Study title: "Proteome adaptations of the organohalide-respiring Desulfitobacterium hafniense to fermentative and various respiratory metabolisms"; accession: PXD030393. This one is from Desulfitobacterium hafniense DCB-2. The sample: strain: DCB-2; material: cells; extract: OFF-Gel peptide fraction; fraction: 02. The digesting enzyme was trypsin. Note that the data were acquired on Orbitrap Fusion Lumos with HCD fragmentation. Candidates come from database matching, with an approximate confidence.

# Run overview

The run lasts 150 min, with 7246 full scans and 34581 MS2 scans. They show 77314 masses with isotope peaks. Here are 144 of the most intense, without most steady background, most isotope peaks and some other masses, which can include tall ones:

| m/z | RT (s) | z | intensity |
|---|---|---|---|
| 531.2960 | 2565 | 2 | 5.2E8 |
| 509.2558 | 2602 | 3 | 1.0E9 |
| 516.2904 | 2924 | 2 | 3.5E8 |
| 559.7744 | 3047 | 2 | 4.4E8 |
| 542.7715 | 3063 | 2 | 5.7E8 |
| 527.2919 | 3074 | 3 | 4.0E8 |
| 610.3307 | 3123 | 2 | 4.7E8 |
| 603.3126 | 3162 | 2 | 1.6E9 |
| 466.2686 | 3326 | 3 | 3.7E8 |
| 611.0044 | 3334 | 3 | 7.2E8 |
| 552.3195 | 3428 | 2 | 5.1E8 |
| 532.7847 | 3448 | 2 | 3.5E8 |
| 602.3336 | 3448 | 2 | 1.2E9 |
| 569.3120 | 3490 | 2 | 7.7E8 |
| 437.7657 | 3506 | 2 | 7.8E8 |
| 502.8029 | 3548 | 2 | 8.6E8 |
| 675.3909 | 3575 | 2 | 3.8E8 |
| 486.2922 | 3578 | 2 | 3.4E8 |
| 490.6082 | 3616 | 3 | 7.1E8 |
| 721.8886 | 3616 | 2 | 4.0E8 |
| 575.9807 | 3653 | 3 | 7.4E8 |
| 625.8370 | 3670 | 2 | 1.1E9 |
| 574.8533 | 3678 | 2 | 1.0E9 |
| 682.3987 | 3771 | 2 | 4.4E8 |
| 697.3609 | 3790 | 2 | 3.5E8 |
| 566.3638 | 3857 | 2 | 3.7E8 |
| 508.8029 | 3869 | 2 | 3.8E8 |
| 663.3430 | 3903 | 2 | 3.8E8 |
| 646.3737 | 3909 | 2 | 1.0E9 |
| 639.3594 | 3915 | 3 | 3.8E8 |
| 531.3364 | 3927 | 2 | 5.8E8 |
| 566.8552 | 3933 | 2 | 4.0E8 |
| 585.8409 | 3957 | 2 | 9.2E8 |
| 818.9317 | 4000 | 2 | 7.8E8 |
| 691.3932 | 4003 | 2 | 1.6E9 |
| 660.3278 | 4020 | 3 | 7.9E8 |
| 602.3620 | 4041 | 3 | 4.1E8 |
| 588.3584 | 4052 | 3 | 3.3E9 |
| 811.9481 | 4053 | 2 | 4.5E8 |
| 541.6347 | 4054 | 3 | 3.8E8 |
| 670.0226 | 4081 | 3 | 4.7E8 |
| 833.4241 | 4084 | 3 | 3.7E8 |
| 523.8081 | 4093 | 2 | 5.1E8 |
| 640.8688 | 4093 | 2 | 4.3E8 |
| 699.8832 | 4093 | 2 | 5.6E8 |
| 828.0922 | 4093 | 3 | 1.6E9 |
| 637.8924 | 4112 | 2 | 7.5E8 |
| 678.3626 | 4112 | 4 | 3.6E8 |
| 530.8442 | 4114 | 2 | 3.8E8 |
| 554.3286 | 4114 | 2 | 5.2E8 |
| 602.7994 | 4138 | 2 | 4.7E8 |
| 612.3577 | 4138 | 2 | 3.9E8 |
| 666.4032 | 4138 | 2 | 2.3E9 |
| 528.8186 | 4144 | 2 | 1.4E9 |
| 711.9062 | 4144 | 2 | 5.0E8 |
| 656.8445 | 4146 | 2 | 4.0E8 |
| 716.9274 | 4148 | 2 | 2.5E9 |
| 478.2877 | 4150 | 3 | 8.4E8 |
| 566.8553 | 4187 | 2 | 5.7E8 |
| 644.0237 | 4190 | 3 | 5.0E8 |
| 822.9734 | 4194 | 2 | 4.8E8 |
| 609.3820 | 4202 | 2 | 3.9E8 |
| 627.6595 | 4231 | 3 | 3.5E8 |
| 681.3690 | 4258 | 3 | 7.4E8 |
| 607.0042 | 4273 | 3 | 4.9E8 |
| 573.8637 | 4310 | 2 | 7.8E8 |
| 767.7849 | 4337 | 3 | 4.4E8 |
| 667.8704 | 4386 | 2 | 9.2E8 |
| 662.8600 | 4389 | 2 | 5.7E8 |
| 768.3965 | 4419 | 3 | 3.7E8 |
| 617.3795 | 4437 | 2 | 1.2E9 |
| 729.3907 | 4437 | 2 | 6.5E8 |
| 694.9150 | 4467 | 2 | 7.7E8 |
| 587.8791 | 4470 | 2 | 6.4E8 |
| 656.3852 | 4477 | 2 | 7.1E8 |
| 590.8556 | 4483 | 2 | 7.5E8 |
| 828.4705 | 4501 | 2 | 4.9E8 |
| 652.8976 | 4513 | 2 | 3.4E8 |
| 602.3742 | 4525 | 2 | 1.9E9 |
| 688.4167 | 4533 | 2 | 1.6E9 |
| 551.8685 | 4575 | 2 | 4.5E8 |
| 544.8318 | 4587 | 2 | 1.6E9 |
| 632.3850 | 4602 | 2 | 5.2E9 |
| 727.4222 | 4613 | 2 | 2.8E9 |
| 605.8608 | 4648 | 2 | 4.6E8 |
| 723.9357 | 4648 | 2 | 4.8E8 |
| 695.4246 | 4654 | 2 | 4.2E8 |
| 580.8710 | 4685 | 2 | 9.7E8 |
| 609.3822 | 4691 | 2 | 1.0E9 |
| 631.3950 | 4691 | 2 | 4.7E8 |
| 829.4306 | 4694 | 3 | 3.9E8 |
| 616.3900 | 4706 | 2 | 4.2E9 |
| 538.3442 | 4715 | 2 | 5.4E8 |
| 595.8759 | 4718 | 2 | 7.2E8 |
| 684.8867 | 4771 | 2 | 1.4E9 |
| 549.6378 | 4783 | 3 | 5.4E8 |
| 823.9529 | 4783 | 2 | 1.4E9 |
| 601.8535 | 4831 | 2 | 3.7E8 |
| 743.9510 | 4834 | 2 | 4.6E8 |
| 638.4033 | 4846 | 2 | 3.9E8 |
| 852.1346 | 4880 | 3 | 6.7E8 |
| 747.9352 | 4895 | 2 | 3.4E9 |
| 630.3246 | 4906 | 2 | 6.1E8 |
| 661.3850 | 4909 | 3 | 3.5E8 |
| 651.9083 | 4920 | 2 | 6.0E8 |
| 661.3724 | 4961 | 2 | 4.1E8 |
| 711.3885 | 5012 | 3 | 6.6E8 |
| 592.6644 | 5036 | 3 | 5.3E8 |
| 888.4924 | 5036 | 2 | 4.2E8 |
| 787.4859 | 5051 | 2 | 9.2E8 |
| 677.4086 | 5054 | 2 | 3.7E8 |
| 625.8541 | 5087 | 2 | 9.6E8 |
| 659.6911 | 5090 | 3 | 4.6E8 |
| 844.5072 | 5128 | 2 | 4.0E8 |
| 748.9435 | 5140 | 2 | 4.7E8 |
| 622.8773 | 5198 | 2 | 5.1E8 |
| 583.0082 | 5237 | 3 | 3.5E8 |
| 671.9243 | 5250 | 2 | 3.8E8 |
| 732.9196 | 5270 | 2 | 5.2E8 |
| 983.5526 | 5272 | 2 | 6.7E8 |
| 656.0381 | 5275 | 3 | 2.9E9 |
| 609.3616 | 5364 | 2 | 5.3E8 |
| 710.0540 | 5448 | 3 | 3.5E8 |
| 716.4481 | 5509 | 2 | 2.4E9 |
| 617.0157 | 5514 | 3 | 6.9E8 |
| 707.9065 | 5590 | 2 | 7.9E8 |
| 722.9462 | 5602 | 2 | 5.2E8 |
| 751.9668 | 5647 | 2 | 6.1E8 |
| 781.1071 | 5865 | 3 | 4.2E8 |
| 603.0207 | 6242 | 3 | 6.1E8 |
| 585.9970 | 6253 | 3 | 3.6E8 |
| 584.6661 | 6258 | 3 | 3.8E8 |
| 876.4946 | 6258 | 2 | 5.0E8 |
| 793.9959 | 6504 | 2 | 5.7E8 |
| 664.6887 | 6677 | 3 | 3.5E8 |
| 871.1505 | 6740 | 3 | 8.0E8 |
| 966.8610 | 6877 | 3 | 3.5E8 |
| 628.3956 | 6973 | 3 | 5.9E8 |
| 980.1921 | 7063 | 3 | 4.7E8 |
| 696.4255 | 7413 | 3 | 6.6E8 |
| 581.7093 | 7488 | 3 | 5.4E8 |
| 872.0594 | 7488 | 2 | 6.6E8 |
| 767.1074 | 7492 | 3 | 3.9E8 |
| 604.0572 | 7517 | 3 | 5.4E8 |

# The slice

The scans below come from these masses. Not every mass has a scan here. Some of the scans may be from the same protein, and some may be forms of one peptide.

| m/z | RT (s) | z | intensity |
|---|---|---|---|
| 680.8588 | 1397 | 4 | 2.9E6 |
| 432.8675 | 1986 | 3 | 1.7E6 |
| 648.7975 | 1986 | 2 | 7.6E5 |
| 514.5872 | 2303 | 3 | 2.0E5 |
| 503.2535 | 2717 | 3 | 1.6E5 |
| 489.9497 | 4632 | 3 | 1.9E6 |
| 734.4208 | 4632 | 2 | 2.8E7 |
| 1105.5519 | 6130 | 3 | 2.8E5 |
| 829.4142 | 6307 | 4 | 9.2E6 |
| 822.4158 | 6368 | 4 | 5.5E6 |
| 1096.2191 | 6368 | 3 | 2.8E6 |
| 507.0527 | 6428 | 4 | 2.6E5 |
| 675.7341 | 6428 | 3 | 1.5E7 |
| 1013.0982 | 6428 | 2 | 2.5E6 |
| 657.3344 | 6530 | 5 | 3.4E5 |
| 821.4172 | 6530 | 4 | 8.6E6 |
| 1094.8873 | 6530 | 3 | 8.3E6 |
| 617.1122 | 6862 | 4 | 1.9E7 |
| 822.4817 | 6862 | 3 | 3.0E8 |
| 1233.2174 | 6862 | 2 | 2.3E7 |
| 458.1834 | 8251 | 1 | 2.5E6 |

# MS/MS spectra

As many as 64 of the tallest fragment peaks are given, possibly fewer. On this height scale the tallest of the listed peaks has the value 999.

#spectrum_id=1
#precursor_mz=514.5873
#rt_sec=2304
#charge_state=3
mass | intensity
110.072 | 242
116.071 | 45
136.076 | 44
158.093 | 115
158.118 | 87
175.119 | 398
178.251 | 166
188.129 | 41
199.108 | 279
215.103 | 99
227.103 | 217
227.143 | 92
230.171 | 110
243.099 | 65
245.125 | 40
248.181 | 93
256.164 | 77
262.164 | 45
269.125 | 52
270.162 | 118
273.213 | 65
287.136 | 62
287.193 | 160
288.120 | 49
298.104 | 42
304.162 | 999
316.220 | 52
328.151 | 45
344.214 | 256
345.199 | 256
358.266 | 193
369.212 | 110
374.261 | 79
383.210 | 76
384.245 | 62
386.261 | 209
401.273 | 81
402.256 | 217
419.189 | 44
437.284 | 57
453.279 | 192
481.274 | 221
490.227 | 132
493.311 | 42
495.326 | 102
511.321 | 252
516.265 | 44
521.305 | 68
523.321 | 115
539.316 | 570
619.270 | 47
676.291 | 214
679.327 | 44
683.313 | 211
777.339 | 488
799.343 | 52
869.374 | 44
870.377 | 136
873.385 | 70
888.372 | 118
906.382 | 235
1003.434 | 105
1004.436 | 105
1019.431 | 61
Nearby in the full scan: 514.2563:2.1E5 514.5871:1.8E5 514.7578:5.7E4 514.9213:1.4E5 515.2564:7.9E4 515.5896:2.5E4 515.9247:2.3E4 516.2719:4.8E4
First choice: (tmt)-GVH(ox)PETGEADER
Reliability: 0.70
Runners-up: other (confidence 0.30)
Source protein: Elongation factor G (fusA, B8G1W3), if the peptide is right
Fragment annotation:
175.119 → y(1)
304.162 → y(2)
419.189 → y(3)
490.227 → y(4)
619.270 → y(5)
676.291 → y(6)
777.339 → y(7)
906.382 → y(8)
1003.434 → y(9)
287.193 → b(1)
386.261 → b(2)
539.316 → b(3)
270.162 → b(3)^2
383.210 → b(5)^2
158.093 → y(1)-17
287.136 → y(2)-17
888.372 → y(8)-18
521.305 → b(3)-18
358.266 → a(2)
511.321 → a(3)
199.108 → internal-PE-28
227.103 → internal-PE
288.120 → internal-ETG
328.151 → internal-PET
110.072 → imm(H)
230.171 → whole tag
1004.436 → y(9) isotope

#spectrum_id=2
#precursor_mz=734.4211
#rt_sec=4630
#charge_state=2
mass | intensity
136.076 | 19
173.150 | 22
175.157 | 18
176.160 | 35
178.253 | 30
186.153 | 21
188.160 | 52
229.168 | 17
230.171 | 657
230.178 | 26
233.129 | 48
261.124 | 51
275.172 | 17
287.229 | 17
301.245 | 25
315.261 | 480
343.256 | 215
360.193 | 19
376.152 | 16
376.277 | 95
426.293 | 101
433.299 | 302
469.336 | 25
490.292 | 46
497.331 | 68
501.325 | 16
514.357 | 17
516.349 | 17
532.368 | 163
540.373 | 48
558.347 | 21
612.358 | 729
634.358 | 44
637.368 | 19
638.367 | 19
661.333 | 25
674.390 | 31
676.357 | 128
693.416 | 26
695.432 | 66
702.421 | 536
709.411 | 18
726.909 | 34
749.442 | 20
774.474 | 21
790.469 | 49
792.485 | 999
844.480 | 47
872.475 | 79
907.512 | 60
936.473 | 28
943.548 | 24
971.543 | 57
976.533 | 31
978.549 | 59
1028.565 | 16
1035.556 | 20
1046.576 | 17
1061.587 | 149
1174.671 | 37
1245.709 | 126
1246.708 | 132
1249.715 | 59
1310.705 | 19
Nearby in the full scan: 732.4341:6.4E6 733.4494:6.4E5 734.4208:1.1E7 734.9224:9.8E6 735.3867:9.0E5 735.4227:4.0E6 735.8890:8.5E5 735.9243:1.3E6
First choice: (tmt)-IM(ox)ADPYVGK(tmt)
Reliability: 0.99
Source protein: Elongation factor G (fusA, B8G1W3)
Fragment annotation:
376.277 → y(1)
433.299 → y(2)
532.368 → y(3)
695.432 → y(4)
792.485 → y(5)
907.512 → y(6)
978.549 → y(7)
343.256 → b(1)
490.292 → b(2)
676.357 → b(4)
936.473 → b(6)
514.357 → y(3)-18
1061.587 → y(8)-64
426.293 → b(2)-64
497.331 → b(3)-64
612.358 → b(4)-64
709.411 → b(5)-64
872.475 → b(6)-64
971.543 → b(7)-64
1028.565 → b(8)-64
315.261 → a(1)
702.421 → precursor-64^2
233.129 → internal-PY-28
261.124 → internal-PY
360.193 → internal-PYV
376.152 → internal-DPY
136.076 → imm(Y)
230.171 → whole tag

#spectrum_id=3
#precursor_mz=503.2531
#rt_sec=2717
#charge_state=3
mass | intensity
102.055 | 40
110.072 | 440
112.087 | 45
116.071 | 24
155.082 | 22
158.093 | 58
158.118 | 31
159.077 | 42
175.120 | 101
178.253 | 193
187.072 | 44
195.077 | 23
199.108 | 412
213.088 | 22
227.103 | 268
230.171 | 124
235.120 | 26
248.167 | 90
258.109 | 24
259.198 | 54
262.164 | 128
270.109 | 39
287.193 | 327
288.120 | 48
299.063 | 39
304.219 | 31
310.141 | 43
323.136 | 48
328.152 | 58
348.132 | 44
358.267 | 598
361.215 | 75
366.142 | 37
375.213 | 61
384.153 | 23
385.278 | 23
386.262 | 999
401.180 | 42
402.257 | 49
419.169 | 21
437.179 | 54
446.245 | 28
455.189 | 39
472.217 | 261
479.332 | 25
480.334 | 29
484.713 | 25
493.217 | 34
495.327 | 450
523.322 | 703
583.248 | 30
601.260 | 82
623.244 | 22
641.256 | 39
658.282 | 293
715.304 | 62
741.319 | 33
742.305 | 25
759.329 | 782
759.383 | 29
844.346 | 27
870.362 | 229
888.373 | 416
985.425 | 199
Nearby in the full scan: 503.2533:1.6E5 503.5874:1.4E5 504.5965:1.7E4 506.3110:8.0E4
First choice: (tmt)-GVHPETGEAD(-h2o)ER
Reliability: 0.60
Runners-up: (tmt)-GVHPETGEADE(-h2o)R (confidence 0.30)
Localization is not certain.
Source protein: Elongation factor G (fusA, B8G1W3)
Fragment annotation under the best match:
175.120 → y(1)
401.180 → y(3)
472.217 → y(4)
601.260 → y(5)
658.282 → y(6)
759.329 → y(7)
888.373 → y(8)
985.425 → y(9)
493.217 → y(9)^2
287.193 → b(1)
386.262 → b(2)
523.322 → b(3)
262.164 → b(3)^2
375.213 → b(5)^2
158.093 → y(1)-17
384.153 → y(3)-17
455.189 → y(4)-17
583.248 → y(5)-18
641.256 → y(6)-17
741.319 → y(7)-18
742.305 → y(7)-17
870.362 → y(8)-18
259.198 → a(1)
358.267 → a(2)
495.327 → a(3)
159.077 → internal-TG
187.072 → internal-GE
199.108 → internal-PE-28
227.103 → internal-PE
235.120 → internal-HP
258.109 → internal-GEA
270.109 → internal-ETG-18
288.120 → internal-ETG
310.141 → internal-PET-18
328.152 → internal-PET
102.055 → imm(E)
110.072 → imm(H)
112.087 → imm(R-17)
230.171 → whole tag

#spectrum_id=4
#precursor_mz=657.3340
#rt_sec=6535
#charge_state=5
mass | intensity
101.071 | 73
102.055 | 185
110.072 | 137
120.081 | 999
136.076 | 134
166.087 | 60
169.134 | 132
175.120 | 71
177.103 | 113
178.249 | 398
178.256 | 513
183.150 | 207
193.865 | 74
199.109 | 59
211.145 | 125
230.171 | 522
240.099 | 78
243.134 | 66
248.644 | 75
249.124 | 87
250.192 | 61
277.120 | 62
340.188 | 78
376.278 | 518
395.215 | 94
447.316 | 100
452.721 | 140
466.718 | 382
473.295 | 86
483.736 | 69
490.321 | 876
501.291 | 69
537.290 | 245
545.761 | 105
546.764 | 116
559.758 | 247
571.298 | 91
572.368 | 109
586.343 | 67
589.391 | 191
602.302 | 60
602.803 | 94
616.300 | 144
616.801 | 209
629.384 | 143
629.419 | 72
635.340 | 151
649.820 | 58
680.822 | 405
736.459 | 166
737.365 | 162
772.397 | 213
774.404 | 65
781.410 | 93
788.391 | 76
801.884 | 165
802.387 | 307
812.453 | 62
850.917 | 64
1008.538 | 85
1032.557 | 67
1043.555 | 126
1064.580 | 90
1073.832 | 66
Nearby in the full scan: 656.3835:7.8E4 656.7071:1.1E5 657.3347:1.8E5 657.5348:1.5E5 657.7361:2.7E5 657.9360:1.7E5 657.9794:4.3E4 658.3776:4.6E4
First choice: (tmt)-GQYGHC(cam)WIEIEPLEQGSGFEFVNK(tmt)
Reliability: 0.99
Source protein: Elongation factor G (fusA, B8G1W3)
Fragment annotation:
376.278 → y(1)
490.321 → y(2)
589.391 → y(3)
736.459 → y(4)
635.340 → b(4)
772.397 → b(5)
466.718 → b(6)^2
559.758 → b(7)^2
616.300 → b(8)^2
680.822 → b(9)^2
737.365 → b(10)^2
801.884 → b(11)^2
473.295 → y(2)-17
572.368 → y(3)-17
183.150 → internal-PL-28
211.145 → internal-PL
243.134 → internal-IE
249.124 → internal-FE-28
277.120 → internal-FE
340.188 → internal-IEP
101.071 → imm(Q)
102.055 → imm(E)
110.072 → imm(H)
120.081 → imm(F)
136.076 → imm(Y)
230.171 → whole tag
616.801 → b(8)^2 isotope
802.387 → b(11)^2 isotope

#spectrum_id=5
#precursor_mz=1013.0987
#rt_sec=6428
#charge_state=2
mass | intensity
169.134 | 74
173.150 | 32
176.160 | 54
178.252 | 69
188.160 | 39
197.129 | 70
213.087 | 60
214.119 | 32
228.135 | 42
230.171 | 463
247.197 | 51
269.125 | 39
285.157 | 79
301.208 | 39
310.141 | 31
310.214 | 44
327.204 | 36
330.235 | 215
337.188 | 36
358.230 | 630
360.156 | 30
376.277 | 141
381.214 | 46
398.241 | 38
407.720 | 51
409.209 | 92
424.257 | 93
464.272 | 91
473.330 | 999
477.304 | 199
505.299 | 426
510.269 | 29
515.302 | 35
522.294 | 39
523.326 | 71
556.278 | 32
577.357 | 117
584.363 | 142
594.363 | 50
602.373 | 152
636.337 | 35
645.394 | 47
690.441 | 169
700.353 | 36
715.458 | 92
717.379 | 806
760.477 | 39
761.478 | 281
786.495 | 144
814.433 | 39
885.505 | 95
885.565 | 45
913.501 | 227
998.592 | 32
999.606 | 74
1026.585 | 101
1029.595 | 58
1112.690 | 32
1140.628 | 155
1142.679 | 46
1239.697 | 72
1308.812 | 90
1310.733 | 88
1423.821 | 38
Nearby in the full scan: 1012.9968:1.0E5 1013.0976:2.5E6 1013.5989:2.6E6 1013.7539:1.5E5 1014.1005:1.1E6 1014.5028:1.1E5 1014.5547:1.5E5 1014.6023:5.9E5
First choice: (tmt)-QFPDPVINVAIEPK(tmt)
Reliability: 0.99
Source protein: Elongation factor G (fusA, B8G1W3)
Fragment annotation:
376.277 → y(1)
473.330 → y(2)
602.373 → y(3)
715.458 → y(4)
786.495 → y(5)
885.565 → y(6)
999.606 → y(7)
1112.690 → y(8)
1308.812 → y(10)
358.230 → b(1)
505.299 → b(2)
717.379 → b(4)
814.433 → b(5)
913.501 → b(6)
1026.585 → b(7)
1140.628 → b(8)
1239.697 → b(9)
1310.733 → b(10)
1423.821 → b(11)
584.363 → y(3)-18
700.353 → b(4)-17
330.235 → a(1)
477.304 → a(2)
885.505 → a(6)
998.592 → a(7)
169.134 → internal-PV-28
197.129 → internal-PV
213.087 → internal-PD
214.119 → internal-NV
228.135 → internal-IN
285.157 → internal-NVA
310.141 → internal-PDP
310.214 → internal-PVI
327.204 → internal-VIN
360.156 → internal-FPD
398.241 → internal-INVA
409.209 → internal-PDPV
424.257 → internal-PVIN
522.294 → internal-PDPVI
523.326 → internal-PVINV
594.363 → internal-PVINVA
636.337 → internal-PDPVIN
230.171 → whole tag

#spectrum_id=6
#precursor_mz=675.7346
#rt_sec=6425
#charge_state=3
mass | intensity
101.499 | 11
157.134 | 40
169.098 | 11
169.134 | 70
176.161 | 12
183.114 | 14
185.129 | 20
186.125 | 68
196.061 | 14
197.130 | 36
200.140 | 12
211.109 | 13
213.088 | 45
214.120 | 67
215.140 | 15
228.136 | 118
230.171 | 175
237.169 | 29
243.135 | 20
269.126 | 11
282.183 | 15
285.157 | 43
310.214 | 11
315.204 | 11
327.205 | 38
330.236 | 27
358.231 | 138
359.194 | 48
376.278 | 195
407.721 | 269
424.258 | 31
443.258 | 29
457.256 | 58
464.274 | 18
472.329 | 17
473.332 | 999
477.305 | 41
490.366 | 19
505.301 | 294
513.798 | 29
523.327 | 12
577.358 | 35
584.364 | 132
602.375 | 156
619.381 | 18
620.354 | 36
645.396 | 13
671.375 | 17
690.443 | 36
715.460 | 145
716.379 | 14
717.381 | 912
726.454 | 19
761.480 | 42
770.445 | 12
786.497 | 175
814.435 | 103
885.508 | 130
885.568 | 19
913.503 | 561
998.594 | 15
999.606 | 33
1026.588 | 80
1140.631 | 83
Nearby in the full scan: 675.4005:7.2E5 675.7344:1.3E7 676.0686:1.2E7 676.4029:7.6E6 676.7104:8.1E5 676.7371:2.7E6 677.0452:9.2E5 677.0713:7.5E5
Same neutral mass as scan 5, at another charge and at about the same time. Shared peaks include that scan's b(8), y(1), y(2), y(3), y(4), y(5), y(6) and y(7).
First choice: (tmt)-QFPDPVINVAIEPK(tmt)
Reliability: 0.99
Source protein: Elongation factor G (fusA, B8G1W3)
Fragment annotation:
376.278 → y(1)
473.332 → y(2)
237.169 → y(2)^2
602.375 → y(3)
715.460 → y(4)
786.497 → y(5)
885.568 → y(6)
999.606 → y(7)
358.231 → b(1)
505.301 → b(2)
717.381 → b(4)
814.435 → b(5)
913.503 → b(6)
1026.588 → b(7)
1140.631 → b(8)
584.364 → y(3)-18
330.236 → a(1)
477.305 → a(2)
885.508 → a(6)
998.594 → a(7)
157.134 → internal-AI-28
169.134 → internal-PV-28
185.129 → internal-AI
186.125 → internal-NV-28
197.130 → internal-PV
200.140 → internal-IN-28
213.088 → internal-PD
214.120 → internal-NV
215.140 → internal-IE-28
228.136 → internal-IN
243.135 → internal-IE
285.157 → internal-NVA
310.214 → internal-PVI
327.205 → internal-VIN
424.258 → internal-PVIN
523.327 → internal-PVINV
230.171 → whole tag

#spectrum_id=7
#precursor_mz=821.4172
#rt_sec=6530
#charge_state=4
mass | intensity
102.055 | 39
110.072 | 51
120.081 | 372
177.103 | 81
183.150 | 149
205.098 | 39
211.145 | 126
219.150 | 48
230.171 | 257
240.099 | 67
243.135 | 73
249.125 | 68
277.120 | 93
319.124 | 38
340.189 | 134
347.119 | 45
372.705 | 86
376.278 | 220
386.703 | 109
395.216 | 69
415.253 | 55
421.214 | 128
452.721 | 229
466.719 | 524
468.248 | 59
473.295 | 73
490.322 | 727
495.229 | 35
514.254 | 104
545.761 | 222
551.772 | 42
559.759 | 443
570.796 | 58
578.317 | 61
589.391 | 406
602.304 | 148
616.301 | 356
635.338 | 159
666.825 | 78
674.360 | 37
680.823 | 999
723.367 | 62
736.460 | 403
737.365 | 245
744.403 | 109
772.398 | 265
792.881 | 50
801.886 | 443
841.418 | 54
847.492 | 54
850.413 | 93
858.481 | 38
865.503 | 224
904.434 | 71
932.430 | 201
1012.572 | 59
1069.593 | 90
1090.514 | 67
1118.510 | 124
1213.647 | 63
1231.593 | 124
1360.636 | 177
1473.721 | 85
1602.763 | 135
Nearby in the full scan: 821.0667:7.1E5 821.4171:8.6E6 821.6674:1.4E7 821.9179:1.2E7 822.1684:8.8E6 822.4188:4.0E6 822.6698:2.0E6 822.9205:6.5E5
Same neutral mass as scan 4, at another charge and at about the same time. Recurring here: scan 4's b(8)^2, b(9)^2, b(10)^2, b(11)^2, y(1), y(2), y(3) and y(4).
First choice: (tmt)-GQYGHC(cam)WIEIEPLEQGSGFEFVNK(tmt)
Reliability: 0.99
Source protein: Elongation factor G (fusA, B8G1W3)
Fragment annotation:
376.278 → y(1)
490.322 → y(2)
589.391 → y(3)
736.460 → y(4)
865.503 → y(5)
1012.572 → y(6)
1069.593 → y(7)
1213.647 → y(9)
415.253 → b(2)
578.317 → b(3)
635.338 → b(4)
772.398 → b(5)
386.703 → b(5)^2
932.430 → b(6)
466.719 → b(6)^2
1118.510 → b(7)
559.759 → b(7)^2
1231.593 → b(8)
616.301 → b(8)^2
1360.636 → b(9)
680.823 → b(9)^2
1473.721 → b(10)
737.365 → b(10)^2
1602.763 → b(11)
801.886 → b(11)^2
850.413 → b(12)^2
473.295 → y(2)-17
847.492 → y(5)-18
792.881 → b(11)-18^2
744.403 → a(5)
904.434 → a(6)
1090.514 → a(7)
177.103 → internal-GF-28
183.150 → internal-PL-28
205.098 → internal-GF
211.145 → internal-PL
243.135 → internal-IE
249.125 → internal-FE-28
277.120 → internal-FE
319.124 → internal-C(cam)W-28
340.189 → internal-IEP
347.119 → internal-C(cam)W
468.248 → internal-PLEQ
102.055 → imm(E)
110.072 → imm(H)
120.081 → imm(F)
230.171 → whole tag

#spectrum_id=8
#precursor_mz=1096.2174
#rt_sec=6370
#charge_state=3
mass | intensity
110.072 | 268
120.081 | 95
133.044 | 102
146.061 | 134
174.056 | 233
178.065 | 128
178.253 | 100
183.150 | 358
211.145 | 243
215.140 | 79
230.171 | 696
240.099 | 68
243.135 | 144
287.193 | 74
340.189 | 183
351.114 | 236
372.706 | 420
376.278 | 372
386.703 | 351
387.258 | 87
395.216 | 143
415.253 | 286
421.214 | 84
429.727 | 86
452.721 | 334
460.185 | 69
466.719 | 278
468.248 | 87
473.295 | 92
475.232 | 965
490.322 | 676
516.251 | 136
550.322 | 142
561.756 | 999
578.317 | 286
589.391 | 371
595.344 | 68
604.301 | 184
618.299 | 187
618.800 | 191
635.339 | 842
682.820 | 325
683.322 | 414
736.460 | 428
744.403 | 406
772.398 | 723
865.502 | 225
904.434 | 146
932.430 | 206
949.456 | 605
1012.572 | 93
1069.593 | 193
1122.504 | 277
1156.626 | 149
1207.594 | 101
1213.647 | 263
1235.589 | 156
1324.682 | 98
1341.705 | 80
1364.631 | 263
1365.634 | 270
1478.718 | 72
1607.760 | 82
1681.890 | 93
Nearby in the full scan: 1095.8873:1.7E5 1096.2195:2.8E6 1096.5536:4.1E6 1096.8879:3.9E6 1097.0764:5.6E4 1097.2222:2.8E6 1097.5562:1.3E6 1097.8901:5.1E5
Against scan 7, this peptide measures about 3.99 Da heavier. Shared peaks include scan 7's y(1), y(2), y(3), y(4), y(5), y(6), y(7) and y(9). Moved by the same mass, divided by the ion's charge: scan 7's b(7) to 1122.504, b(7)^2 to 561.756, b(8) to 1235.589, b(8)^2 to 618.299, b(9) to 1364.631.
First choice: (tmt)-GQYGHC(cam)W(kyn)IEIEPLEQGSGFEFVNK(tmt)
Reliability: 0.90
Source protein: Elongation factor G (fusA, B8G1W3)
Fragment annotation:
376.278 → y(1)
490.322 → y(2)
589.391 → y(3)
736.460 → y(4)
865.502 → y(5)
1012.572 → y(6)
1069.593 → y(7)
1156.626 → y(8)
1213.647 → y(9)
1341.705 → y(10)
287.193 → b(1)
415.253 → b(2)
578.317 → b(3)
635.339 → b(4)
772.398 → b(5)
386.703 → b(5)^2
932.430 → b(6)
466.719 → b(6)^2
1122.504 → b(7)
561.756 → b(7)^2
1235.589 → b(8)
618.299 → b(8)^2
1364.631 → b(9)
682.820 → b(9)^2
473.295 → y(2)-17
1324.682 → y(10)-17
387.258 → a(2)
550.322 → a(3)
744.403 → a(5)
904.434 → a(6)
1207.594 → a(8)
183.150 → internal-PL-28
211.145 → internal-PL
215.140 → internal-IE-28
243.135 → internal-IE
340.189 → internal-IEP
351.114 → internal-C(cam)W(kyn)
468.248 → internal-PLEQ
110.072 → imm(H)
120.081 → imm(F)
133.044 → imm(C(cam))
230.171 → whole tag
618.800 → b(8)^2 isotope
683.322 → b(9)^2 isotope
1365.634 → b(9) isotope

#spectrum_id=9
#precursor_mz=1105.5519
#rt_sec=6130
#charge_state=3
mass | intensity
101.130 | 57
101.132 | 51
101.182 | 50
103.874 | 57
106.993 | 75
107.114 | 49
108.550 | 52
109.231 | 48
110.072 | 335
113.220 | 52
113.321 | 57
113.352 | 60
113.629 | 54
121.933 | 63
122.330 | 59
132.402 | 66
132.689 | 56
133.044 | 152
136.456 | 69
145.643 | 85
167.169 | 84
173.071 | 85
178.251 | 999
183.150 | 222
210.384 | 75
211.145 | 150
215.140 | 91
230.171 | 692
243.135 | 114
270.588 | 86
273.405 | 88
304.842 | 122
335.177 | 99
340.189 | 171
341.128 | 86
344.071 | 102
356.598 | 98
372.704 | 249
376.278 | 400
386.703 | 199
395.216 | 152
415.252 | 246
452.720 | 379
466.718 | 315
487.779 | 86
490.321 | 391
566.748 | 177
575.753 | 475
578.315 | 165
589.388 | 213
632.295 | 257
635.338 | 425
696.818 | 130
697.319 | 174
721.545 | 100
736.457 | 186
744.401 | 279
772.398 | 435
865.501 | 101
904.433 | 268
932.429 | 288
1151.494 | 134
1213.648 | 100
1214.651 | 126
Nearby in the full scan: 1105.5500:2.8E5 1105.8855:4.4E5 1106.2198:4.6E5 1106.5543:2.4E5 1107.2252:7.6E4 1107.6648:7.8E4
Against scan 7, the neutral mass is about 31.99 Da heavier. The peaks in common include scan 7's b(6), b(6)^2, y(1), y(2), y(3), y(4), y(5) and y(9). Moved by the same mass, divided by the ion's charge: scan 7's b(7)^2 to 575.753, b(8)^2 to 632.295, b(9)^2 to 696.818.
First choice: (tmt)-GQYGHC(cam)W(diox)IEIEPLEQGSGFEFVNK(tmt)
Reliability: 0.90
Source protein: Elongation factor G (fusA, B8G1W3)
Fragment annotation:
376.278 → y(1)
490.321 → y(2)
589.388 → y(3)
736.457 → y(4)
865.501 → y(5)
1213.648 → y(9)
415.252 → b(2)
578.315 → b(3)
635.338 → b(4)
772.398 → b(5)
386.703 → b(5)^2
932.429 → b(6)
466.718 → b(6)^2
575.753 → b(7)^2
632.295 → b(8)^2
696.818 → b(9)^2
566.748 → b(7)-18^2
744.401 → a(5)
904.433 → a(6)
183.150 → internal-PL-28
211.145 → internal-PL
215.140 → internal-IE-28
243.135 → internal-IE
340.189 → internal-IEP
110.072 → imm(H)
133.044 → imm(C(cam))
230.171 → whole tag
697.319 → b(9)^2 isotope
1214.651 → y(9) isotope

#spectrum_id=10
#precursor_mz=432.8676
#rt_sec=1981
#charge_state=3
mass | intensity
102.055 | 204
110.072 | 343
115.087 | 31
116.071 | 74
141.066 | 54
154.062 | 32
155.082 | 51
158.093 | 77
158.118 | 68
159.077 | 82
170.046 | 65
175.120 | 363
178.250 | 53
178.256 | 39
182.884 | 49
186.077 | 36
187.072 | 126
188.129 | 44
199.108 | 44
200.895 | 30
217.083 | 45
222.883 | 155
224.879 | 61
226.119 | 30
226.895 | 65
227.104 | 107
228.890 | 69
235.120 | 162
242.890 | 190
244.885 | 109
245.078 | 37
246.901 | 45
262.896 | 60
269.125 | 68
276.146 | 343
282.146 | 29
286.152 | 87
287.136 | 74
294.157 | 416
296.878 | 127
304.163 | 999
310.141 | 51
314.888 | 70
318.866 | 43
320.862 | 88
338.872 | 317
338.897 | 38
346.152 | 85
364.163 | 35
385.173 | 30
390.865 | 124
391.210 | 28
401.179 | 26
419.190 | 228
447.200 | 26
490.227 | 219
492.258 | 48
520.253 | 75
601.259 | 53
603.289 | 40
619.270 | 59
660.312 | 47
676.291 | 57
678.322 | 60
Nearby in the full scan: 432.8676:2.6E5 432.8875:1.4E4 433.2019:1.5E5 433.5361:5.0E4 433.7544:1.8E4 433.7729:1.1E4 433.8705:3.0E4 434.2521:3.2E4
First choice: GVHPETGEADER
Reliability: 0.99
Source protein: Elongation factor G (fusA, B8G1W3)
Fragment annotation:
175.120 → y(1)
304.163 → y(2)
419.190 → y(3)
490.227 → y(4)
619.270 → y(5)
310.141 → y(5)^2
676.291 → y(6)
294.157 → b(3)
391.210 → b(4)
520.253 → b(5)
678.322 → b(7)
158.093 → y(1)-17
286.152 → y(2)-18
287.136 → y(2)-17
401.179 → y(3)-18
601.259 → y(5)-18
276.146 → b(3)-18
603.289 → b(6)-18
660.312 → b(7)-18
492.258 → a(5)
141.066 → internal-TG-18
159.077 → internal-TG
187.072 → internal-GE
199.108 → internal-PE-28
217.083 → internal-DE-28
227.104 → internal-PE
235.120 → internal-HP
245.078 → internal-DE
346.152 → internal-HPE-18
364.163 → internal-HPE
385.173 → internal-PETG
102.055 → imm(E)
110.072 → imm(H)

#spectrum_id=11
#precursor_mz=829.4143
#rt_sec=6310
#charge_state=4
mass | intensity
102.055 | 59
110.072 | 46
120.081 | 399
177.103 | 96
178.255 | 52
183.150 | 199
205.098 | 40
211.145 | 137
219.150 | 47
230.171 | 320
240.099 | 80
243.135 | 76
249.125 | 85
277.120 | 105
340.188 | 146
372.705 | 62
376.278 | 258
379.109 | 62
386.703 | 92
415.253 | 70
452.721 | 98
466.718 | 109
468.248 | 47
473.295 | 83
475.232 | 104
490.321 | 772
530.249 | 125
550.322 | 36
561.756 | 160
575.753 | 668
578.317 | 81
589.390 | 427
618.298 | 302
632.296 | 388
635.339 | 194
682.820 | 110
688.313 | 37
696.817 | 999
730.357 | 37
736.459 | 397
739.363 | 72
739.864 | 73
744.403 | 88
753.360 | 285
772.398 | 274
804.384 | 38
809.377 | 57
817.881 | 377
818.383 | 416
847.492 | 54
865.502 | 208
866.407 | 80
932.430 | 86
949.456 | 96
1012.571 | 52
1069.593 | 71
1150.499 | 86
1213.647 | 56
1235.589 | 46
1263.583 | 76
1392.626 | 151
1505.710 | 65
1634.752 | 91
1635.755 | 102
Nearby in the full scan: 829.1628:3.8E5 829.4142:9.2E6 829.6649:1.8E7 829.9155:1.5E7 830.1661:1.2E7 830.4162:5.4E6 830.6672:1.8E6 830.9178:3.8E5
Same neutral mass as scan 9, in a different charge state, but 3 min later. Recurring here: that scan's b(8)^2, b(9)^2, y(1), y(2), y(3), y(4), y(5) and y(9).
First choice: (tmt)-GQYGHC(cam)W(diox)IEIEPLEQGSGFEFVNK(tmt)
Reliability: 0.90
Source protein: Elongation factor G (fusA, B8G1W3)
Fragment annotation:
376.278 → y(1)
490.321 → y(2)
589.390 → y(3)
736.459 → y(4)
865.502 → y(5)
1012.571 → y(6)
1069.593 → y(7)
1213.647 → y(9)
415.253 → b(2)
578.317 → b(3)
635.339 → b(4)
772.398 → b(5)
386.703 → b(5)^2
932.430 → b(6)
466.718 → b(6)^2
1150.499 → b(7)
575.753 → b(7)^2
1263.583 → b(8)
632.296 → b(8)^2
1392.626 → b(9)
696.817 → b(9)^2
1505.710 → b(10)
753.360 → b(10)^2
1634.752 → b(11)
817.881 → b(11)^2
866.407 → b(12)^2
473.295 → y(2)-17
847.492 → y(5)-18
550.322 → a(3)
744.403 → a(5)
1235.589 → a(8)
177.103 → internal-GF-28
183.150 → internal-PL-28
205.098 → internal-GF
211.145 → internal-PL
243.135 → internal-IE
249.125 → internal-FE-28
277.120 → internal-FE
340.188 → internal-IEP
379.109 → internal-C(cam)W(diox)
468.248 → internal-PLEQ
102.055 → imm(E)
110.072 → imm(H)
120.081 → imm(F)
230.171 → whole tag
818.383 → b(11)^2 isotope
1635.755 → b(11) isotope

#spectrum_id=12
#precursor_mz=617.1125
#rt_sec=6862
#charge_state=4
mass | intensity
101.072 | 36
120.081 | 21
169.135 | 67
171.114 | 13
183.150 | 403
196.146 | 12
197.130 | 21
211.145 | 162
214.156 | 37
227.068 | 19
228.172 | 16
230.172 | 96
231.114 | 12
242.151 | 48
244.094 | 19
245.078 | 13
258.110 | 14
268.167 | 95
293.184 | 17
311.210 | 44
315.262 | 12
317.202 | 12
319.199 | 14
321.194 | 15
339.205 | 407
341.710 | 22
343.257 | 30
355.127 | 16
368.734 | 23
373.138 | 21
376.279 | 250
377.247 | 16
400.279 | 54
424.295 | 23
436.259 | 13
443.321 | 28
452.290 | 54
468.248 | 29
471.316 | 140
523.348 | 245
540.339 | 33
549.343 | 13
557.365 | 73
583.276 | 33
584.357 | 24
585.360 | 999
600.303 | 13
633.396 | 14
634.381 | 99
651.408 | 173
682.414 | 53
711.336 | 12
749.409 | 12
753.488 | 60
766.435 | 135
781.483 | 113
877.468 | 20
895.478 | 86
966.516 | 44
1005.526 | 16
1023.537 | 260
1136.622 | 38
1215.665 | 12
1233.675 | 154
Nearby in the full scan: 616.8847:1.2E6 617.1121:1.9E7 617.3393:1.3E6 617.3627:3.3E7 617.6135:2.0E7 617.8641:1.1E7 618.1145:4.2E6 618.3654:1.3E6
First choice: (tmt)-LGANPVPIQIPIGAEDQFK(tmt)
Reliability: 0.99
Source protein: Elongation factor G (fusA, B8G1W3)
Fragment annotation:
376.279 → y(1)
523.348 → y(2)
651.408 → y(3)
766.435 → y(4)
895.478 → y(5)
966.516 → y(6)
1023.537 → y(7)
1136.622 → y(8)
1233.675 → y(9)
343.257 → b(1)
400.279 → b(2)
471.316 → b(3)
585.360 → b(4)
682.414 → b(5)
781.483 → b(6)
633.396 → y(3)-18
634.381 → y(3)-17
749.409 → y(4)-17
877.468 → y(5)-18
1005.526 → y(7)-18
1215.665 → y(9)-18
315.262 → a(1)
443.321 → a(3)
557.365 → a(4)
753.488 → a(6)
169.135 → internal-PV-28
171.114 → internal-IG
183.150 → internal-PI-28
197.130 → internal-PV
211.145 → internal-PI
214.156 → internal-IQ-28
227.068 → internal-ED-18
242.151 → internal-IQ
244.094 → internal-DQ
245.078 → internal-ED
258.110 → internal-GAE
268.167 → internal-PIG
339.205 → internal-PIQ
355.127 → internal-EDQ-18
373.138 → internal-EDQ
452.290 → internal-PIQI
468.248 → internal-PIGAE
549.343 → internal-PIQIP
583.276 → internal-PIGAED
101.072 → imm(Q)
120.081 → imm(F)
230.172 → whole tag

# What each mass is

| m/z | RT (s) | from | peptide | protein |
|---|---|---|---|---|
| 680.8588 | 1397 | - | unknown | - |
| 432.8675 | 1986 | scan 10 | GVHPETGEADER | fusA |
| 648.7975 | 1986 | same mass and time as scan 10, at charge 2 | GVHPETGEADER | fusA |
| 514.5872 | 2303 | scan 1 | (tmt)-GVH(ox)PETGEADER (uncertain) | fusA, if the peptide is right |
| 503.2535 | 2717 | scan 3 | (tmt)-GVHPETGEAD(-h2o)ER (site uncertain) | fusA |
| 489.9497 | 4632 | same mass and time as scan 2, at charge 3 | (tmt)-IM(ox)ADPYVGK(tmt) | fusA |
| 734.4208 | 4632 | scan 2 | (tmt)-IM(ox)ADPYVGK(tmt) | fusA |
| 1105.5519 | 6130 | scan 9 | (tmt)-GQYGHC(cam)W(diox)IEIEPLEQGSGFEFVNK(tmt) | fusA |
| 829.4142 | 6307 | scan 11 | (tmt)-GQYGHC(cam)W(diox)IEIEPLEQGSGFEFVNK(tmt) | fusA |
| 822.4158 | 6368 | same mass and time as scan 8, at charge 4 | (tmt)-GQYGHC(cam)W(kyn)IEIEPLEQGSGFEFVNK(tmt) | fusA |
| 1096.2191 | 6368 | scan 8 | (tmt)-GQYGHC(cam)W(kyn)IEIEPLEQGSGFEFVNK(tmt) | fusA |
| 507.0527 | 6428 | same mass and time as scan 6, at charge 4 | (tmt)-QFPDPVINVAIEPK(tmt) | fusA |
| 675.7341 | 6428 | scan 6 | (tmt)-QFPDPVINVAIEPK(tmt) | fusA |
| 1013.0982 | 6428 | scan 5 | (tmt)-QFPDPVINVAIEPK(tmt) | fusA |
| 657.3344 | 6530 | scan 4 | (tmt)-GQYGHC(cam)WIEIEPLEQGSGFEFVNK(tmt) | fusA |
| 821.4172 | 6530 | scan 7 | (tmt)-GQYGHC(cam)WIEIEPLEQGSGFEFVNK(tmt) | fusA |
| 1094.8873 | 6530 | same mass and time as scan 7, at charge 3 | (tmt)-GQYGHC(cam)WIEIEPLEQGSGFEFVNK(tmt) | fusA |
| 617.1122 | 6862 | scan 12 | (tmt)-LGANPVPIQIPIGAEDQFK(tmt) | fusA |
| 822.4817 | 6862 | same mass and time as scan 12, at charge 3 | (tmt)-LGANPVPIQIPIGAEDQFK(tmt) | fusA |
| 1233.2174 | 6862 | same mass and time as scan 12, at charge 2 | (tmt)-LGANPVPIQIPIGAEDQFK(tmt) | fusA |
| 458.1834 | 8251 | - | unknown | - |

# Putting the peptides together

- Scans 2, 3, 4, 5, 6, 7, 8, 9, 10, 11 and 12: 5 peptides of Elongation factor G (fusA, B8G1W3). These scans cover residues 155-173, 289-300, 315-323, 401-414 and 503-526 of its 692 residues. Scan 1 may belong here too.